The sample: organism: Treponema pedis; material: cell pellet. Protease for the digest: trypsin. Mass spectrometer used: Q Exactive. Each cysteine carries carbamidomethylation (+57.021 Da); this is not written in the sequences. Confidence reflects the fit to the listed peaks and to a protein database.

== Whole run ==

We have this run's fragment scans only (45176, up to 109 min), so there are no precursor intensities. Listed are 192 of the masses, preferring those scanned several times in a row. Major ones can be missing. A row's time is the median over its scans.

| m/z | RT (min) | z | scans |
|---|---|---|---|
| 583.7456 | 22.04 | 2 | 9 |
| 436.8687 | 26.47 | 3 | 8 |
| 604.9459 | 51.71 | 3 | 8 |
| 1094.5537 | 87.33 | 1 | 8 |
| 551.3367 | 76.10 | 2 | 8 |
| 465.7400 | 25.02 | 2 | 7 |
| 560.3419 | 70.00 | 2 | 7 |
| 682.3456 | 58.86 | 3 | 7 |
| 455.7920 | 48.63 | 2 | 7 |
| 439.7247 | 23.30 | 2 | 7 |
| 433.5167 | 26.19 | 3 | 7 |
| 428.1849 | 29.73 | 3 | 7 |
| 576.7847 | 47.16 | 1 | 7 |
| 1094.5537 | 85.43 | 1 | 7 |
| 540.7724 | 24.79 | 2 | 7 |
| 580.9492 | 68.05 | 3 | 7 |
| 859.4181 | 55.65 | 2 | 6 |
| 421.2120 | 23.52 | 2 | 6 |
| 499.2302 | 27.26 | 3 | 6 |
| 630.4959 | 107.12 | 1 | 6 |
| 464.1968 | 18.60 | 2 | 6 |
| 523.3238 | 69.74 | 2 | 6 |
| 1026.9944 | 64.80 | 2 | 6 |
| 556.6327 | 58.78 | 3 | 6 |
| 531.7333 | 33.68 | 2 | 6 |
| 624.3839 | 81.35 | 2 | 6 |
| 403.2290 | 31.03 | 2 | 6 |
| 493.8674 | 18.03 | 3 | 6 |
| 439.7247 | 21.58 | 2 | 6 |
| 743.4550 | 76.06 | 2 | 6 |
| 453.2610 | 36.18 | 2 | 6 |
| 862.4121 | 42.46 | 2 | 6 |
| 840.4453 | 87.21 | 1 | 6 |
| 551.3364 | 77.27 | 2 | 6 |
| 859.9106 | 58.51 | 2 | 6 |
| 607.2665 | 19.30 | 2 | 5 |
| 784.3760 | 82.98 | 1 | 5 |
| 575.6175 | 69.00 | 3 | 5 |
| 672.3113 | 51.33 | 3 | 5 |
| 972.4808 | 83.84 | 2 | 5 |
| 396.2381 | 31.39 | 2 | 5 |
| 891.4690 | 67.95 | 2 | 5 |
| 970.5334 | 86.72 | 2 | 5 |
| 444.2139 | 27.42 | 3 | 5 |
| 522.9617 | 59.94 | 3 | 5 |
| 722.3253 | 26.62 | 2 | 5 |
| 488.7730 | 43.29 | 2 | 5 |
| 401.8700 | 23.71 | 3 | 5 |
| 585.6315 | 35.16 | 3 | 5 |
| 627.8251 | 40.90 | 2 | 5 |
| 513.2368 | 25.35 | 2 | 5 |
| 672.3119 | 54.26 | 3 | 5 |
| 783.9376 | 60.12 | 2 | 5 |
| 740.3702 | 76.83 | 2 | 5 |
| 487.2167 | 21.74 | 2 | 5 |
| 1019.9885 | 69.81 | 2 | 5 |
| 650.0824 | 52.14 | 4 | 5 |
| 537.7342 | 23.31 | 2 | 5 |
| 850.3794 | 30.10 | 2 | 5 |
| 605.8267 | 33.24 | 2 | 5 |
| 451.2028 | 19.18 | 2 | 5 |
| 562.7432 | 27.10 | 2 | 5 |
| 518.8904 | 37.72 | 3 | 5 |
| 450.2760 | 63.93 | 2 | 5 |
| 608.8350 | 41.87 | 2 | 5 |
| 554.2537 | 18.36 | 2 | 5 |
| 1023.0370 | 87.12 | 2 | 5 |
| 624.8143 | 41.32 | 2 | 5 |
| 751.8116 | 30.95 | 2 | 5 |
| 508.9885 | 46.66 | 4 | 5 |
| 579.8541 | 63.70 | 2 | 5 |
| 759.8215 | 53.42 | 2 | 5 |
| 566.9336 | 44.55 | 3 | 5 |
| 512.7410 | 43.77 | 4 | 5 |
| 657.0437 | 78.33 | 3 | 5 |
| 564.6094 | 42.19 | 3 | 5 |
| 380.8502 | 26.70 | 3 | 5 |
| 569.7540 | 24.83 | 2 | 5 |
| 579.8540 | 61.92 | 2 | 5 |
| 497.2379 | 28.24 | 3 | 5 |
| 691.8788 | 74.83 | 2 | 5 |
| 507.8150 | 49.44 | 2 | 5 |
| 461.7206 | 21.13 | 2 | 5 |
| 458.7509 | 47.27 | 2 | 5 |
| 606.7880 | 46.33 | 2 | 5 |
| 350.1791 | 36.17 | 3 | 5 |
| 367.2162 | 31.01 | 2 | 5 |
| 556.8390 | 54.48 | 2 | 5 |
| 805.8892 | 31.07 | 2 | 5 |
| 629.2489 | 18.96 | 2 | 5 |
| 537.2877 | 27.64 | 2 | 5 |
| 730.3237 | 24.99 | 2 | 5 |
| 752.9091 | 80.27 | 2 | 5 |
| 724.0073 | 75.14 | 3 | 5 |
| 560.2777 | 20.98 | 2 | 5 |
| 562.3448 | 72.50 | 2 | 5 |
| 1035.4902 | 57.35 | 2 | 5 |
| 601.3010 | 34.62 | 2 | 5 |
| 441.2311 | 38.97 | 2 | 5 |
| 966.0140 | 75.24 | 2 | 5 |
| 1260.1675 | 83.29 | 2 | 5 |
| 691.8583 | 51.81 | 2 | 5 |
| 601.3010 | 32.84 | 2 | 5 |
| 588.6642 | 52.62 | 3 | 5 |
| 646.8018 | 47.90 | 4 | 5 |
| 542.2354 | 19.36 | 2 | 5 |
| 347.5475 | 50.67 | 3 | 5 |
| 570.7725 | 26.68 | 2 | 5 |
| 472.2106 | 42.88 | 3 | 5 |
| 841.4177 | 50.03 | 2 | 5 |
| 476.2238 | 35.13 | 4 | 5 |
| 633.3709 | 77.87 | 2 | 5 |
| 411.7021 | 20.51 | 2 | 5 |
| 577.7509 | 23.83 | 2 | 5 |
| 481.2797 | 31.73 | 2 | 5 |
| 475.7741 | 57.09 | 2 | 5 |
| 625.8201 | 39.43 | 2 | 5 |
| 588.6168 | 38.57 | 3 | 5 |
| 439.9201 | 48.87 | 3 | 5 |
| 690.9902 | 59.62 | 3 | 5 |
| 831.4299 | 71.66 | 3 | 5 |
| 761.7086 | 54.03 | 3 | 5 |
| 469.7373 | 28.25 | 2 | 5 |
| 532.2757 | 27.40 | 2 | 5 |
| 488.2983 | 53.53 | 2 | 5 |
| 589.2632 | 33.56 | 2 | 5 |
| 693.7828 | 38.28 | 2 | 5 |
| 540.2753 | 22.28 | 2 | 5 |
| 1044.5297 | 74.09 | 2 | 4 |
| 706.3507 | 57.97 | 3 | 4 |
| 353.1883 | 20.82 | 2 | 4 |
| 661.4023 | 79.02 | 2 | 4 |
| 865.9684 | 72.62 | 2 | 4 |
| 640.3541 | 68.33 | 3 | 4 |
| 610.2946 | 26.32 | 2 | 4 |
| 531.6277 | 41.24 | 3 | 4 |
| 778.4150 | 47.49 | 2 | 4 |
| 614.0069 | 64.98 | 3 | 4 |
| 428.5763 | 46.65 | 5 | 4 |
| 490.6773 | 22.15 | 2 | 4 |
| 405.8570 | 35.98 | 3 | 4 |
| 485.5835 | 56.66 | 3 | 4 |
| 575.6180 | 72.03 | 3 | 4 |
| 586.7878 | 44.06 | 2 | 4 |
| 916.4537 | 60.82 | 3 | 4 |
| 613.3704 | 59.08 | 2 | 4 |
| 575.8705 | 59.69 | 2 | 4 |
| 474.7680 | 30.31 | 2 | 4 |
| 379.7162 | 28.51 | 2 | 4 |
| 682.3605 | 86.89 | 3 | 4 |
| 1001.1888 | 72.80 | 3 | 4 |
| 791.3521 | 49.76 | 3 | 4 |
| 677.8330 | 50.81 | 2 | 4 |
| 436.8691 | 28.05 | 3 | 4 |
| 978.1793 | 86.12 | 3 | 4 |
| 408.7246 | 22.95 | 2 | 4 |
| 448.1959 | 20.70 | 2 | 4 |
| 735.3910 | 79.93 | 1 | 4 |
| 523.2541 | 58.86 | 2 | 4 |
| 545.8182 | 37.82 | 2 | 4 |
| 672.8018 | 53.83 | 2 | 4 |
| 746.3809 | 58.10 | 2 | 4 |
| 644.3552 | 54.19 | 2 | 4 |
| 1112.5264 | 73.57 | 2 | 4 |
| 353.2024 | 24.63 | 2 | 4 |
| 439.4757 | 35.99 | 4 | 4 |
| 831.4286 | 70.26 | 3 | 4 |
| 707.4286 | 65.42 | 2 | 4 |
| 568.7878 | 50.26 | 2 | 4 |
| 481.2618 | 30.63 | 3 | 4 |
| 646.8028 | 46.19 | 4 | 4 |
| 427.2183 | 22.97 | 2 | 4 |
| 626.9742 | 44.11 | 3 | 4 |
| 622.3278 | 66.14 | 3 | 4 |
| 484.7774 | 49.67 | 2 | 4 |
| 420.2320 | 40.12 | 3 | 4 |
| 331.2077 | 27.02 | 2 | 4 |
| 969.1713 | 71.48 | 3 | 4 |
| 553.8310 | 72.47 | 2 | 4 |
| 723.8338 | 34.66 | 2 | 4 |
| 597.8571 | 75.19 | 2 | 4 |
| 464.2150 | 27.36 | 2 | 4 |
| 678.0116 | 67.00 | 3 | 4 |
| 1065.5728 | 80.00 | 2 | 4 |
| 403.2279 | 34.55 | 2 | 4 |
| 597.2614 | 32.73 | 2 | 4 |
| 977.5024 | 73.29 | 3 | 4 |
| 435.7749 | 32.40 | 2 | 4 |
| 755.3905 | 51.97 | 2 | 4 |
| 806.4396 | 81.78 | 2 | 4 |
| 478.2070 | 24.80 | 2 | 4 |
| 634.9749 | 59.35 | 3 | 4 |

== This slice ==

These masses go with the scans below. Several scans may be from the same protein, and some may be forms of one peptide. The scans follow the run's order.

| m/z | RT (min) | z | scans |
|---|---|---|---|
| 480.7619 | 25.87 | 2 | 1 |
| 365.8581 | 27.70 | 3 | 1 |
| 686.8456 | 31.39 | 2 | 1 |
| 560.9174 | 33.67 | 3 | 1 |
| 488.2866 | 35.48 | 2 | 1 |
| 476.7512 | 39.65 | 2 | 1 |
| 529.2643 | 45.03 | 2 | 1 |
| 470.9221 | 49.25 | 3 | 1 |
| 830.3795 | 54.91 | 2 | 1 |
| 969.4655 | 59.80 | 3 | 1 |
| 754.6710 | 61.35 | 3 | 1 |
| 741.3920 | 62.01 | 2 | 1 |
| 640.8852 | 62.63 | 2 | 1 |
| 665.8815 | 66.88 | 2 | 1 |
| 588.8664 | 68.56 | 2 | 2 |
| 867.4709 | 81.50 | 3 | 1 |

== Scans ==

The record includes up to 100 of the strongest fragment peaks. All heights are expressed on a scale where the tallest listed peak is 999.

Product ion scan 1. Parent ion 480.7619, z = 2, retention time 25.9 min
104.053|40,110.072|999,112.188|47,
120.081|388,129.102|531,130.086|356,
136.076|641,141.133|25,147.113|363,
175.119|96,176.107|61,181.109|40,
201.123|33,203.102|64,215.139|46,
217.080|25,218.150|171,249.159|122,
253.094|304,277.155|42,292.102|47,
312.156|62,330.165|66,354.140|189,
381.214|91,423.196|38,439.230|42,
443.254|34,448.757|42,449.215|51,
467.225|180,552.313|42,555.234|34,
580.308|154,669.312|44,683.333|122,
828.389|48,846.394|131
Fragment ions: y1+ = 147.11, y2+ = 218.15, y3+ = 381.21, b2+ = 253.09, b3+ = 354.14, b4+ = 467.23, b5+ = 580.31, y1-H2O+ = 129.10, y1-NH3+ = 130.09, y2-NH3+ = 201.12, b4-H2O+ = 449.22, a4+ = 439.23, a5+ = 552.31, int(TI) = 215.14, int(DT) = 217.08, int(LY-CO) = 249.16, int(LY) = 277.16, int(DTI-H2O) = 312.16, int(DTI) = 330.17, int(DTIL) = 443.25, immonium H = 110.07, immonium Y = 136.08
First choice: HDTILYAK - 90%
Source protein: Lipoprotein (TPE_1915, S6A8T5, Treponema pedis)

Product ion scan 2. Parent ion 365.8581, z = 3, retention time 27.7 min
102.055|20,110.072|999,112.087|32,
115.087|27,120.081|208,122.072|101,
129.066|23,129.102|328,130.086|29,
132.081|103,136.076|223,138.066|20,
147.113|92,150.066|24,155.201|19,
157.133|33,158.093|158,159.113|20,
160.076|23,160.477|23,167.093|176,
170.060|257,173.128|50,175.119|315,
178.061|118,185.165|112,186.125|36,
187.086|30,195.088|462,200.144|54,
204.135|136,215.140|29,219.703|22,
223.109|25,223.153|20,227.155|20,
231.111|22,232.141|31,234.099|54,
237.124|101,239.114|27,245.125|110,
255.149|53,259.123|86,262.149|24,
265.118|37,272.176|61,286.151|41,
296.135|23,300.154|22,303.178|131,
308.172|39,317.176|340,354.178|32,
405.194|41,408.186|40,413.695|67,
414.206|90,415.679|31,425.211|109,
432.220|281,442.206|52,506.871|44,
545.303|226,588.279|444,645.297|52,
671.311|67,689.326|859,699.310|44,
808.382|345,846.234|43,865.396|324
Fragment ions: y1+ = 175.12, y2+ = 262.15, y3+ = 425.21, y4+ = 588.28, y5+ = 689.33, y6++ = 413.70, y7++ = 442.21, y1-NH3+ = 158.09, y2-NH3+ = 245.13, y3-NH3+ = 408.19, y5-H2O+ = 671.31, y6-H2O+ = 808.38, y7-H2O+ = 865.40, a2+ = 185.17, int(GH-CO) = 167.09, int(GH) = 195.09, int(TY-CO) = 237.12, int(HT) = 239.11, int(TY) = 265.12, int(GHT) = 296.14, int(LGH) = 308.17, immonium H = 110.07, immonium R-NH3 = 112.09, immonium Y = 136.08
First choice: VLGHTYYSR - 99%
Source protein: Lipoprotein (TPE_1915, S6A8T5, Treponema pedis)

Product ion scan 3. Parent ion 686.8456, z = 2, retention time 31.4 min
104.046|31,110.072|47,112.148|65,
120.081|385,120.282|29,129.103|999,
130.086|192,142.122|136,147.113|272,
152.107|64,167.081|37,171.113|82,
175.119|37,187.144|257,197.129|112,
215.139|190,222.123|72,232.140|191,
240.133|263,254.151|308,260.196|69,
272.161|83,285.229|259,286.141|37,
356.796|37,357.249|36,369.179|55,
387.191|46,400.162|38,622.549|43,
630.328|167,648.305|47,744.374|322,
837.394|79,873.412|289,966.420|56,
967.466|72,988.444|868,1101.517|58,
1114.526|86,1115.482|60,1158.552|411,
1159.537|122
Fragment ions: y1+ = 175.12, y2+ = 232.14, y6+ = 630.33, y7+ = 744.37, y8+ = 873.41, y9+ = 988.44, y11+ = 1158.55, b2+ = 215.14, b3+ = 272.16, b2-H2O+ = 197.13, b3-H2O+ = 254.15, a2+ = 187.14, int(GI) = 171.11, int(GID) = 286.14
First choice: LTGIDENGNNIGR - 99%
Source protein: Lipoprotein (TPE_1915, S6A8T5, Treponema pedis)

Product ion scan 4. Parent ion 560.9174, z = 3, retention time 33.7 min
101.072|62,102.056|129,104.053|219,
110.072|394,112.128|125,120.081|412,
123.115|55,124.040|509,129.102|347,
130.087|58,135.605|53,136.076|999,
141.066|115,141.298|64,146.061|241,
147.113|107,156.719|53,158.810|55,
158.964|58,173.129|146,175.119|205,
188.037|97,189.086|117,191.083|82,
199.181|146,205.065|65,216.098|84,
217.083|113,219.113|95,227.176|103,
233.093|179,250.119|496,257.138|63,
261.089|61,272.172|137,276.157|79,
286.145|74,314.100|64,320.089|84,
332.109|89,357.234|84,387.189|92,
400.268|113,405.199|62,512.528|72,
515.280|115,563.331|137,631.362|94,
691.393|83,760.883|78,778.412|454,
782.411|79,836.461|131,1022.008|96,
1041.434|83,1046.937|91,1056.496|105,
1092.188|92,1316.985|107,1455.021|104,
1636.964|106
Fragment ions: y1+ = 175.12, y2+ = 272.17, y3+ = 400.27, y4+ = 563.33, y5+ = 691.39, b2-NH3+ = 261.09, a2+ = 250.12, int(SED-H2O) = 314.10, int(SED) = 332.11, immonium Q = 101.07, immonium E = 102.06, immonium M = 104.05, immonium Y = 136.08
First choice: NYMSEDYSQYKPR - 99%
Source protein: Lipoprotein (TPE_1915, S6A8T5, Treponema pedis)

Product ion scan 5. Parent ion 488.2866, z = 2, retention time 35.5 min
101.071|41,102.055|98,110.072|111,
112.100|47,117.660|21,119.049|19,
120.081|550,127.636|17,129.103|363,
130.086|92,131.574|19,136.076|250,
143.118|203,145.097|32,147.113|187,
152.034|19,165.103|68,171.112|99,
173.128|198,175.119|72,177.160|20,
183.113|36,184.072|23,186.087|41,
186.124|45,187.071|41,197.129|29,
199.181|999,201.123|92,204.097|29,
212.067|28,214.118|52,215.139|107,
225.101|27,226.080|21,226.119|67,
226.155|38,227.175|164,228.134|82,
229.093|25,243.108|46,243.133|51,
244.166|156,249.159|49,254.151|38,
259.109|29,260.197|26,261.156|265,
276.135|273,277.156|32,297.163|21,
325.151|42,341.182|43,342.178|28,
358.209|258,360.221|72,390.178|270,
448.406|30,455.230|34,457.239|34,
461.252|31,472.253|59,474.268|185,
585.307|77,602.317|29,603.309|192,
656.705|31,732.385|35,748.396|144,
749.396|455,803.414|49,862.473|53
Fragment ions: y1+ = 147.11, y2+ = 261.16, y3+ = 360.22, y4+ = 474.27, y5+ = 602.32, y6+ = 749.40, y7+ = 862.47, b2+ = 227.18, y1-H2O+ = 129.10, y1-NH3+ = 130.09, y4-NH3+ = 457.24, y5-NH3+ = 585.31, a2+ = 199.18, int(NV-CO) = 186.12, int(NV) = 214.12, int(QN) = 243.11, int(FQ) = 276.14, int(QNV) = 342.18, int(FQN) = 390.18, immonium Q = 101.07, immonium F = 120.08
First choice: LIFQNVNK - 99%
Source protein: Lipoprotein (TPE_1915, S6A8T5, Treponema pedis)

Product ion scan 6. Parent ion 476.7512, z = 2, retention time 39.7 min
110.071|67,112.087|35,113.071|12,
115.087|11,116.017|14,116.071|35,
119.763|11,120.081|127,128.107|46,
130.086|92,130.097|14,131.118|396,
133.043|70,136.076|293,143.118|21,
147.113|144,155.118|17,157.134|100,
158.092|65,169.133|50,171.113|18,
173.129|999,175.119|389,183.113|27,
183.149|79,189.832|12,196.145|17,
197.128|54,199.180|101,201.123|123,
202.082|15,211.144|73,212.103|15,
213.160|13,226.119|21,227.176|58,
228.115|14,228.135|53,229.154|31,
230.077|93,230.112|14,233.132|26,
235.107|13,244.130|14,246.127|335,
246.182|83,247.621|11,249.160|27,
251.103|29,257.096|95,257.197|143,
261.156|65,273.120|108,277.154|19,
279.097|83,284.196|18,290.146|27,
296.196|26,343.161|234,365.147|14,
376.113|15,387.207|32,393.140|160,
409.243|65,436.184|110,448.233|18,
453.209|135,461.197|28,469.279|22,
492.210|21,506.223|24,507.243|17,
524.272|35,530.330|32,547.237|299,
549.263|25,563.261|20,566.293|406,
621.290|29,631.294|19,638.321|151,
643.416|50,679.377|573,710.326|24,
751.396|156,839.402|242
Fragment ions: no ion series assigned
First choice: unidentified

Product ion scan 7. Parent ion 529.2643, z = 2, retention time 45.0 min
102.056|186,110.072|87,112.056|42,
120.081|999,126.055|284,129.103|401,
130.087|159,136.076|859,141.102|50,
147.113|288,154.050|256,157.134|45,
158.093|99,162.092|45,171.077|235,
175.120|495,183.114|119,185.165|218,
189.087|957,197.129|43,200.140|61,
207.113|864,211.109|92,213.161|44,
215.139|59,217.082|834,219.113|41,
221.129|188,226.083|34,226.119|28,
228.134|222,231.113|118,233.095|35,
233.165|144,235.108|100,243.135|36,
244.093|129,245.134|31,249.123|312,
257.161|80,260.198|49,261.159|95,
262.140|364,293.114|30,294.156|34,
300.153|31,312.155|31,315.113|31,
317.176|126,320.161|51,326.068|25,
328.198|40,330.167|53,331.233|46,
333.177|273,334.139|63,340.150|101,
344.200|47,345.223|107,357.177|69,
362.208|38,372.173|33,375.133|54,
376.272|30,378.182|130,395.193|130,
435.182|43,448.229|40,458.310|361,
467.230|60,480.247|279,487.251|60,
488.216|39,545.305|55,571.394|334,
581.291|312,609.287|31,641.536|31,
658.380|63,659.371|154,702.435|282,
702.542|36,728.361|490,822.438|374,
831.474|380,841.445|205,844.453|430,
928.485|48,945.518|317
Fragment ions: y1+ = 147.11, y2+ = 262.14, y3+ = 333.18, y4+ = 480.25, y5+ = 581.29, y6+ = 728.36, y7+ = 841.45, b2+ = 217.08, b3+ = 330.17, y1-H2O+ = 129.10, y1-NH3+ = 130.09, b3-H2O+ = 312.16, a2+ = 189.09, int(TFA) = 320.16, int(FAD) = 334.14, int(IFT-H2O) = 344.20, int(IFT) = 362.21, int(FTFA) = 467.23, immonium E = 102.06, immonium F = 120.08
First choice: SEIFTFADK - 99%
Source protein: Lipoprotein (TPE_1915, S6A8T5, Treponema pedis)
Probable second peptide in the scan: INEMILAVR/2 at m/z 529.81, with y1+ = 175.12, b2+ = 228.13, y3+ = 345.22, b3+ = 357.18, y4+ = 458.31, b4+ = 488.22, y5+ = 571.39, y6+ = 702.44, y7+ = 831.47, y8+ = 945.52

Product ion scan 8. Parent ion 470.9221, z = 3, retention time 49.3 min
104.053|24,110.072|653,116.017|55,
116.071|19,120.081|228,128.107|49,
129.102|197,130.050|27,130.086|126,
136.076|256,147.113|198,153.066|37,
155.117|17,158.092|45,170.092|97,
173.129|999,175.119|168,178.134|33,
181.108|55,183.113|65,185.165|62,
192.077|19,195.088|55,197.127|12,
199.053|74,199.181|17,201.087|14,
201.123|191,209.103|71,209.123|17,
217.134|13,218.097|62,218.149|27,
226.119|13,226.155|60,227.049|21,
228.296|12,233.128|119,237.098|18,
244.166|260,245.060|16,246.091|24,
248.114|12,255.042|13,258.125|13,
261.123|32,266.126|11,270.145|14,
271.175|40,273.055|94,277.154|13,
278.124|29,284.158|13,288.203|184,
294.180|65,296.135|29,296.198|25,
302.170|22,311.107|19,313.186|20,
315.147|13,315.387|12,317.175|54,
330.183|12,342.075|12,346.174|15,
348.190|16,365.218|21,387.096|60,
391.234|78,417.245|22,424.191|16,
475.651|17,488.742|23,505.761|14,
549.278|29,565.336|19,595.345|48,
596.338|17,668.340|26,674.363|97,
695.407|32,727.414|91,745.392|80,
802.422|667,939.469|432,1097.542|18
Fragment ions: y1+ = 175.12, y2+ = 288.20, y3+ = 417.25, y3++ = 209.12, y5+ = 674.36, y6+ = 745.39, y7+ = 802.42, y8+ = 939.47, y9++ = 505.76, y10+ = 1097.54, y10++ = 549.28, b2+ = 201.12, y1-NH3+ = 158.09, y2-NH3+ = 271.18, b2-H2O+ = 183.11, b3-H2O+ = 296.20, a2+ = 173.13, int(AH-CO) = 181.11, int(HG) = 195.09, int(AE) = 201.09, int(AH) = 209.10, int(AW) = 258.13, int(AHG) = 266.13, int(SAH-H2O) = 278.12, int(SAH) = 296.14, int(GAW) = 315.15, immonium H = 110.07
First choice: SLLSAHGAWAELR - 99%
Source protein: Lipoprotein (TPE_1915, S6A8T5, Treponema pedis)

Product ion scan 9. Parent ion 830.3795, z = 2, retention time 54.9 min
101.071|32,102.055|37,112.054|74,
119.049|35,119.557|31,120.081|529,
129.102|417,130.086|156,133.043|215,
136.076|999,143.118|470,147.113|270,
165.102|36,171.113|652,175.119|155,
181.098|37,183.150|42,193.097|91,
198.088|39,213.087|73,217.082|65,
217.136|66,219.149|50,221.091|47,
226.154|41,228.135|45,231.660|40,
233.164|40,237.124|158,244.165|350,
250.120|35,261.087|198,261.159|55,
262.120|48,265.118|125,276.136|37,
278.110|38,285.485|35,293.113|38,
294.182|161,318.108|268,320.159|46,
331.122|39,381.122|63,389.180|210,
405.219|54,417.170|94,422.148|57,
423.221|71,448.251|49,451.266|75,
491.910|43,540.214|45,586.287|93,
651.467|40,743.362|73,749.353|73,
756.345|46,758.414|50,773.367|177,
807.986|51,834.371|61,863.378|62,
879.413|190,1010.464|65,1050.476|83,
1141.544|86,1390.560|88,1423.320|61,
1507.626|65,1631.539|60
Fragment ions: y1+ = 147.11, y2+ = 294.18, y3+ = 423.22, y4+ = 586.29, y5+ = 749.35, y7+ = 1010.46, y10+ = 1390.56, b2+ = 171.11, y1-H2O+ = 129.10, y1-NH3+ = 130.09, y3-H2O+ = 405.22, a2+ = 143.12, int(GY-CO) = 193.10, int(GY) = 221.09, int(AVG) = 228.14, int(FN) = 262.12, int(YE-CO) = 265.12, int(YE) = 293.11, int(VGY) = 320.16, int(GYC) = 381.12, int(CFN) = 422.15, immonium E = 102.06, immonium F = 120.08, immonium C(cam) = 133.04, immonium Y = 136.08
First choice: VAVGYCFNYYEFK - 99%
Source protein: Lipoprotein (TPE_1915, S6A8T5, Treponema pedis)

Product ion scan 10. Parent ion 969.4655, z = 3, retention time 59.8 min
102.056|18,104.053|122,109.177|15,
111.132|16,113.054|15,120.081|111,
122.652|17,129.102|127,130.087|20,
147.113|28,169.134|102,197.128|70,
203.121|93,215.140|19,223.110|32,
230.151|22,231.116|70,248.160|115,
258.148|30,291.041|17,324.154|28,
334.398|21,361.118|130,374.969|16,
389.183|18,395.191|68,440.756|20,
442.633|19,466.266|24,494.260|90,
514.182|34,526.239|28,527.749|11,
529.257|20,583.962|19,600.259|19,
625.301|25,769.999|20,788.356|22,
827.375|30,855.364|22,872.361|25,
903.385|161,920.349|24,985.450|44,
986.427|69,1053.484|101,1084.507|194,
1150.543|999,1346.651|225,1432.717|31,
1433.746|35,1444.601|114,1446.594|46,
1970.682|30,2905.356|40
Fragment ions: no ion series assigned
First choice: not identified

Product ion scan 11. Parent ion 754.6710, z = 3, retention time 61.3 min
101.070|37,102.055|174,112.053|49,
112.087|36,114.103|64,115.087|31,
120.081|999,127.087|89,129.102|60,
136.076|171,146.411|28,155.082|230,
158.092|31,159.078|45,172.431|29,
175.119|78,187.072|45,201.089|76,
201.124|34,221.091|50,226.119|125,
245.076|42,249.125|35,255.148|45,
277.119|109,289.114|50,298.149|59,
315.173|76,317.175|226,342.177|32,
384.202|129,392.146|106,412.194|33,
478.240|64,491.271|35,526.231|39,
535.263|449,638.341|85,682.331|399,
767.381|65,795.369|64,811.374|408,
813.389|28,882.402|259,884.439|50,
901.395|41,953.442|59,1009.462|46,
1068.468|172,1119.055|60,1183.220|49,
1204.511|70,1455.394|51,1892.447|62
Fragment ions: no ion series assigned
First choice: unknown

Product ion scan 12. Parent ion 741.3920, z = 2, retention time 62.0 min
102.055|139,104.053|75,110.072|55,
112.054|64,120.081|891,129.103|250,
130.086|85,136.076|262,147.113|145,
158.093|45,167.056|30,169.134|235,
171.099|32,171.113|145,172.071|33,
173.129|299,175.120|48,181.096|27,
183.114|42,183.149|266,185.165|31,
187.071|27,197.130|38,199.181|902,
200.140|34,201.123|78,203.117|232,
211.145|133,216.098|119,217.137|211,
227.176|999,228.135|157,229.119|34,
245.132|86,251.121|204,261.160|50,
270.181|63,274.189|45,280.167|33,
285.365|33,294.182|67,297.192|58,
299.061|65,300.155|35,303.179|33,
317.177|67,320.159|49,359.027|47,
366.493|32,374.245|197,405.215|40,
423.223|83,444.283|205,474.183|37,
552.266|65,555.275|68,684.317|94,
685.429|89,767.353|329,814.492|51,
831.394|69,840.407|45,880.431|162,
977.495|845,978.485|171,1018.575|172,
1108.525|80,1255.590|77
Fragment ions: y1+ = 147.11, y2+ = 294.18, y3+ = 423.22, y4+ = 552.27, y6+ = 767.35, y7+ = 880.43, y8+ = 977.50, y9+ = 1108.53, y10+ = 1255.59, b2+ = 227.18, b3+ = 374.25, y1-H2O+ = 129.10, y1-NH3+ = 130.09, y3-H2O+ = 405.22, a2+ = 199.18, int(LS-CO) = 173.13, int(LS-H2O) = 183.11, int(PL-CO) = 183.15, int(LS) = 201.12, int(PL) = 211.15, int(SQ) = 216.10, int(IF) = 261.16, int(SQEE) = 474.18, int(PLSQE) = 555.28, int(PLSQEE) = 684.32, immonium E = 102.06, immonium M = 104.05, immonium F = 120.08
First choice: LIFMPLSQEEFK - 99%
Source protein: Lipoprotein (TPE_1915, S6A8T5, Treponema pedis)

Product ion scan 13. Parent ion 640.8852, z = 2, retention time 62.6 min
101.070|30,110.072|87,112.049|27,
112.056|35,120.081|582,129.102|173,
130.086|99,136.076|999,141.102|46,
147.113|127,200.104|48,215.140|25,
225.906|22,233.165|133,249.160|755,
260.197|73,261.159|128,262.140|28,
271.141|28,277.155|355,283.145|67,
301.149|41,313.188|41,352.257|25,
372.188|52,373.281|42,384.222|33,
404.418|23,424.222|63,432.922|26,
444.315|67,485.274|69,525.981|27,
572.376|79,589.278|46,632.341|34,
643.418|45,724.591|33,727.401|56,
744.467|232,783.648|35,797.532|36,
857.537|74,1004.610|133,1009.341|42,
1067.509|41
Fragment ions: y1+ = 147.11, y2+ = 260.20, y3+ = 373.28, y4+ = 444.32, y5+ = 572.38, y6+ = 643.42, y7+ = 744.47, y8+ = 857.54, y9+ = 1004.61, b2+ = 277.16, b3+ = 424.22, y1-H2O+ = 129.10, y1-NH3+ = 130.09, a2+ = 249.16, int(AQ) = 200.10, int(LT) = 215.14, int(FL-CO) = 233.17, int(FL) = 261.16, int(AQA) = 271.14, int(TAQ) = 301.15, int(QAL) = 313.19, int(TAQA) = 372.19, int(AQAL) = 384.22, immonium Q = 101.07, immonium F = 120.08, immonium Y = 136.08
First choice: LYFLTAQALLK - 99%
Source protein: Lipoprotein (TPE_1915, S6A8T5, Treponema pedis)

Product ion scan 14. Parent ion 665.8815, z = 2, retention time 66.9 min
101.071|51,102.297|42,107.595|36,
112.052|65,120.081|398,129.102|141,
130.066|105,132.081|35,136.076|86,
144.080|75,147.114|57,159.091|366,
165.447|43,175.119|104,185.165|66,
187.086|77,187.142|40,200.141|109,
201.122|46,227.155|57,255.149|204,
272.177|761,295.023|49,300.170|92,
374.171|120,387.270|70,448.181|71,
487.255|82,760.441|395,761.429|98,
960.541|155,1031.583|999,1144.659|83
Fragment ions: y1+ = 175.12, y3+ = 387.27, y6+ = 760.44, y8+ = 960.54, y9+ = 1031.58, y10+ = 1144.66, b2+ = 300.17, a2+ = 272.18, int(SI) = 201.12, int(PFE) = 374.17, int(IPFE) = 487.26, immonium F = 120.08, immonium W = 159.09
First choice: WIASIPFELVR - 99%
Source protein: Lipoprotein (TPE_1915, S6A8T5, Treponema pedis)

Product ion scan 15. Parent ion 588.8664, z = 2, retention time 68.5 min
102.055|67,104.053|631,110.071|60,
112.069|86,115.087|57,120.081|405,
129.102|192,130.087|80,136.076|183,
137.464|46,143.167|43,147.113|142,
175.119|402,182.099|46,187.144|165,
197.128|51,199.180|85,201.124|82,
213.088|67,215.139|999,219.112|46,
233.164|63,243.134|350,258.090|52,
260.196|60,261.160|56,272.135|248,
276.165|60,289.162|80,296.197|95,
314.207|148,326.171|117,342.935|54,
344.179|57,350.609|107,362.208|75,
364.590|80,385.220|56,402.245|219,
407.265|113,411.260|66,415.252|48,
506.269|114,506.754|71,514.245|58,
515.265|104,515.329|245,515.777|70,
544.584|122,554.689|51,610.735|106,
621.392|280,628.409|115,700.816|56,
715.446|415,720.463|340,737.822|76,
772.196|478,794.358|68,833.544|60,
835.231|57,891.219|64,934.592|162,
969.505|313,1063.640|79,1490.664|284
Fragment ions: y1+ = 147.11, y2+ = 260.20, y3+ = 407.27, y5+ = 621.39, y6+ = 720.46, y7+ = 833.54, y8+ = 934.59, y9+ = 1063.64, b2+ = 243.13, b3+ = 344.18, y1-H2O+ = 129.10, y1-NH3+ = 130.09, b3-H2O+ = 326.17, a2+ = 215.14, int(TLV-H2O) = 296.20, int(TLV) = 314.21, int(TLF) = 362.21, int(TLVT) = 415.25, immonium E = 102.06, immonium F = 120.08
First choice: LETLVTLFLK - 99%
Source protein: Lipoprotein (TPE_1915, S6A8T5, Treponema pedis)

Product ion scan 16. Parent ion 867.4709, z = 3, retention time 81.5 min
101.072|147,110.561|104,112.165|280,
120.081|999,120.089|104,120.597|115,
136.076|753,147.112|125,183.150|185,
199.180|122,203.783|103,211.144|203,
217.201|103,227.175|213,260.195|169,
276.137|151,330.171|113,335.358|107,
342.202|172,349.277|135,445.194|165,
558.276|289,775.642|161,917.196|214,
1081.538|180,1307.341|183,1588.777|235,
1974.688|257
Fragment ions: no ion series assigned
First choice: unidentified

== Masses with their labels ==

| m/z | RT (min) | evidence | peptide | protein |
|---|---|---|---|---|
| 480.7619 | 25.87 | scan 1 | HDTILYAK | Lipoprotein (S6A8T5) |
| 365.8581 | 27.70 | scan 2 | VLGHTYYSR | Lipoprotein (S6A8T5) |
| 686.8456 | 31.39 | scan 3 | LTGIDENGNNIGR | Lipoprotein (S6A8T5) |
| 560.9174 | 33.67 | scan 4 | NYMSEDYSQYKPR | Lipoprotein (S6A8T5) |
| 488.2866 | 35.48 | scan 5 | LIFQNVNK | Lipoprotein (S6A8T5) |
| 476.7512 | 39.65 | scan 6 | unlabelled | - |
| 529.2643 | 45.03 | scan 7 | SEIFTFADK | Lipoprotein (S6A8T5) |
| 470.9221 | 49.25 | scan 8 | SLLSAHGAWAELR | Lipoprotein (S6A8T5) |
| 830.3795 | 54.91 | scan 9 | VAVGYCFNYYEFK | Lipoprotein (S6A8T5) |
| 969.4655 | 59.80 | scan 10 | unlabelled | - |
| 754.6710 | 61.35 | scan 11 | unlabelled | - |
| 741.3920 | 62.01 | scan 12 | LIFMPLSQEEFK | Lipoprotein (S6A8T5) |
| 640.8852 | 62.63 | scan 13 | LYFLTAQALLK | Lipoprotein (S6A8T5) |
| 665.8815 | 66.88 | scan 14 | WIASIPFELVR | Lipoprotein (S6A8T5) |
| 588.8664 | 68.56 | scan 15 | LETLVTLFLK | Lipoprotein (S6A8T5) |
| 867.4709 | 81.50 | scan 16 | unlabelled | - |

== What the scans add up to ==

- Scans 1, 2, 3, 4, 5, 7, 8, 9, 12, 13, 14 and 15: 12 peptides of Lipoprotein (TPE_1915, S6A8T5, Treponema pedis). These scans cover residues 108-119, 258-265, 330-339, 362-372, 423-444, 621-633, 682-690, 719-739, 832-842 and 900-912 of its 954 residues.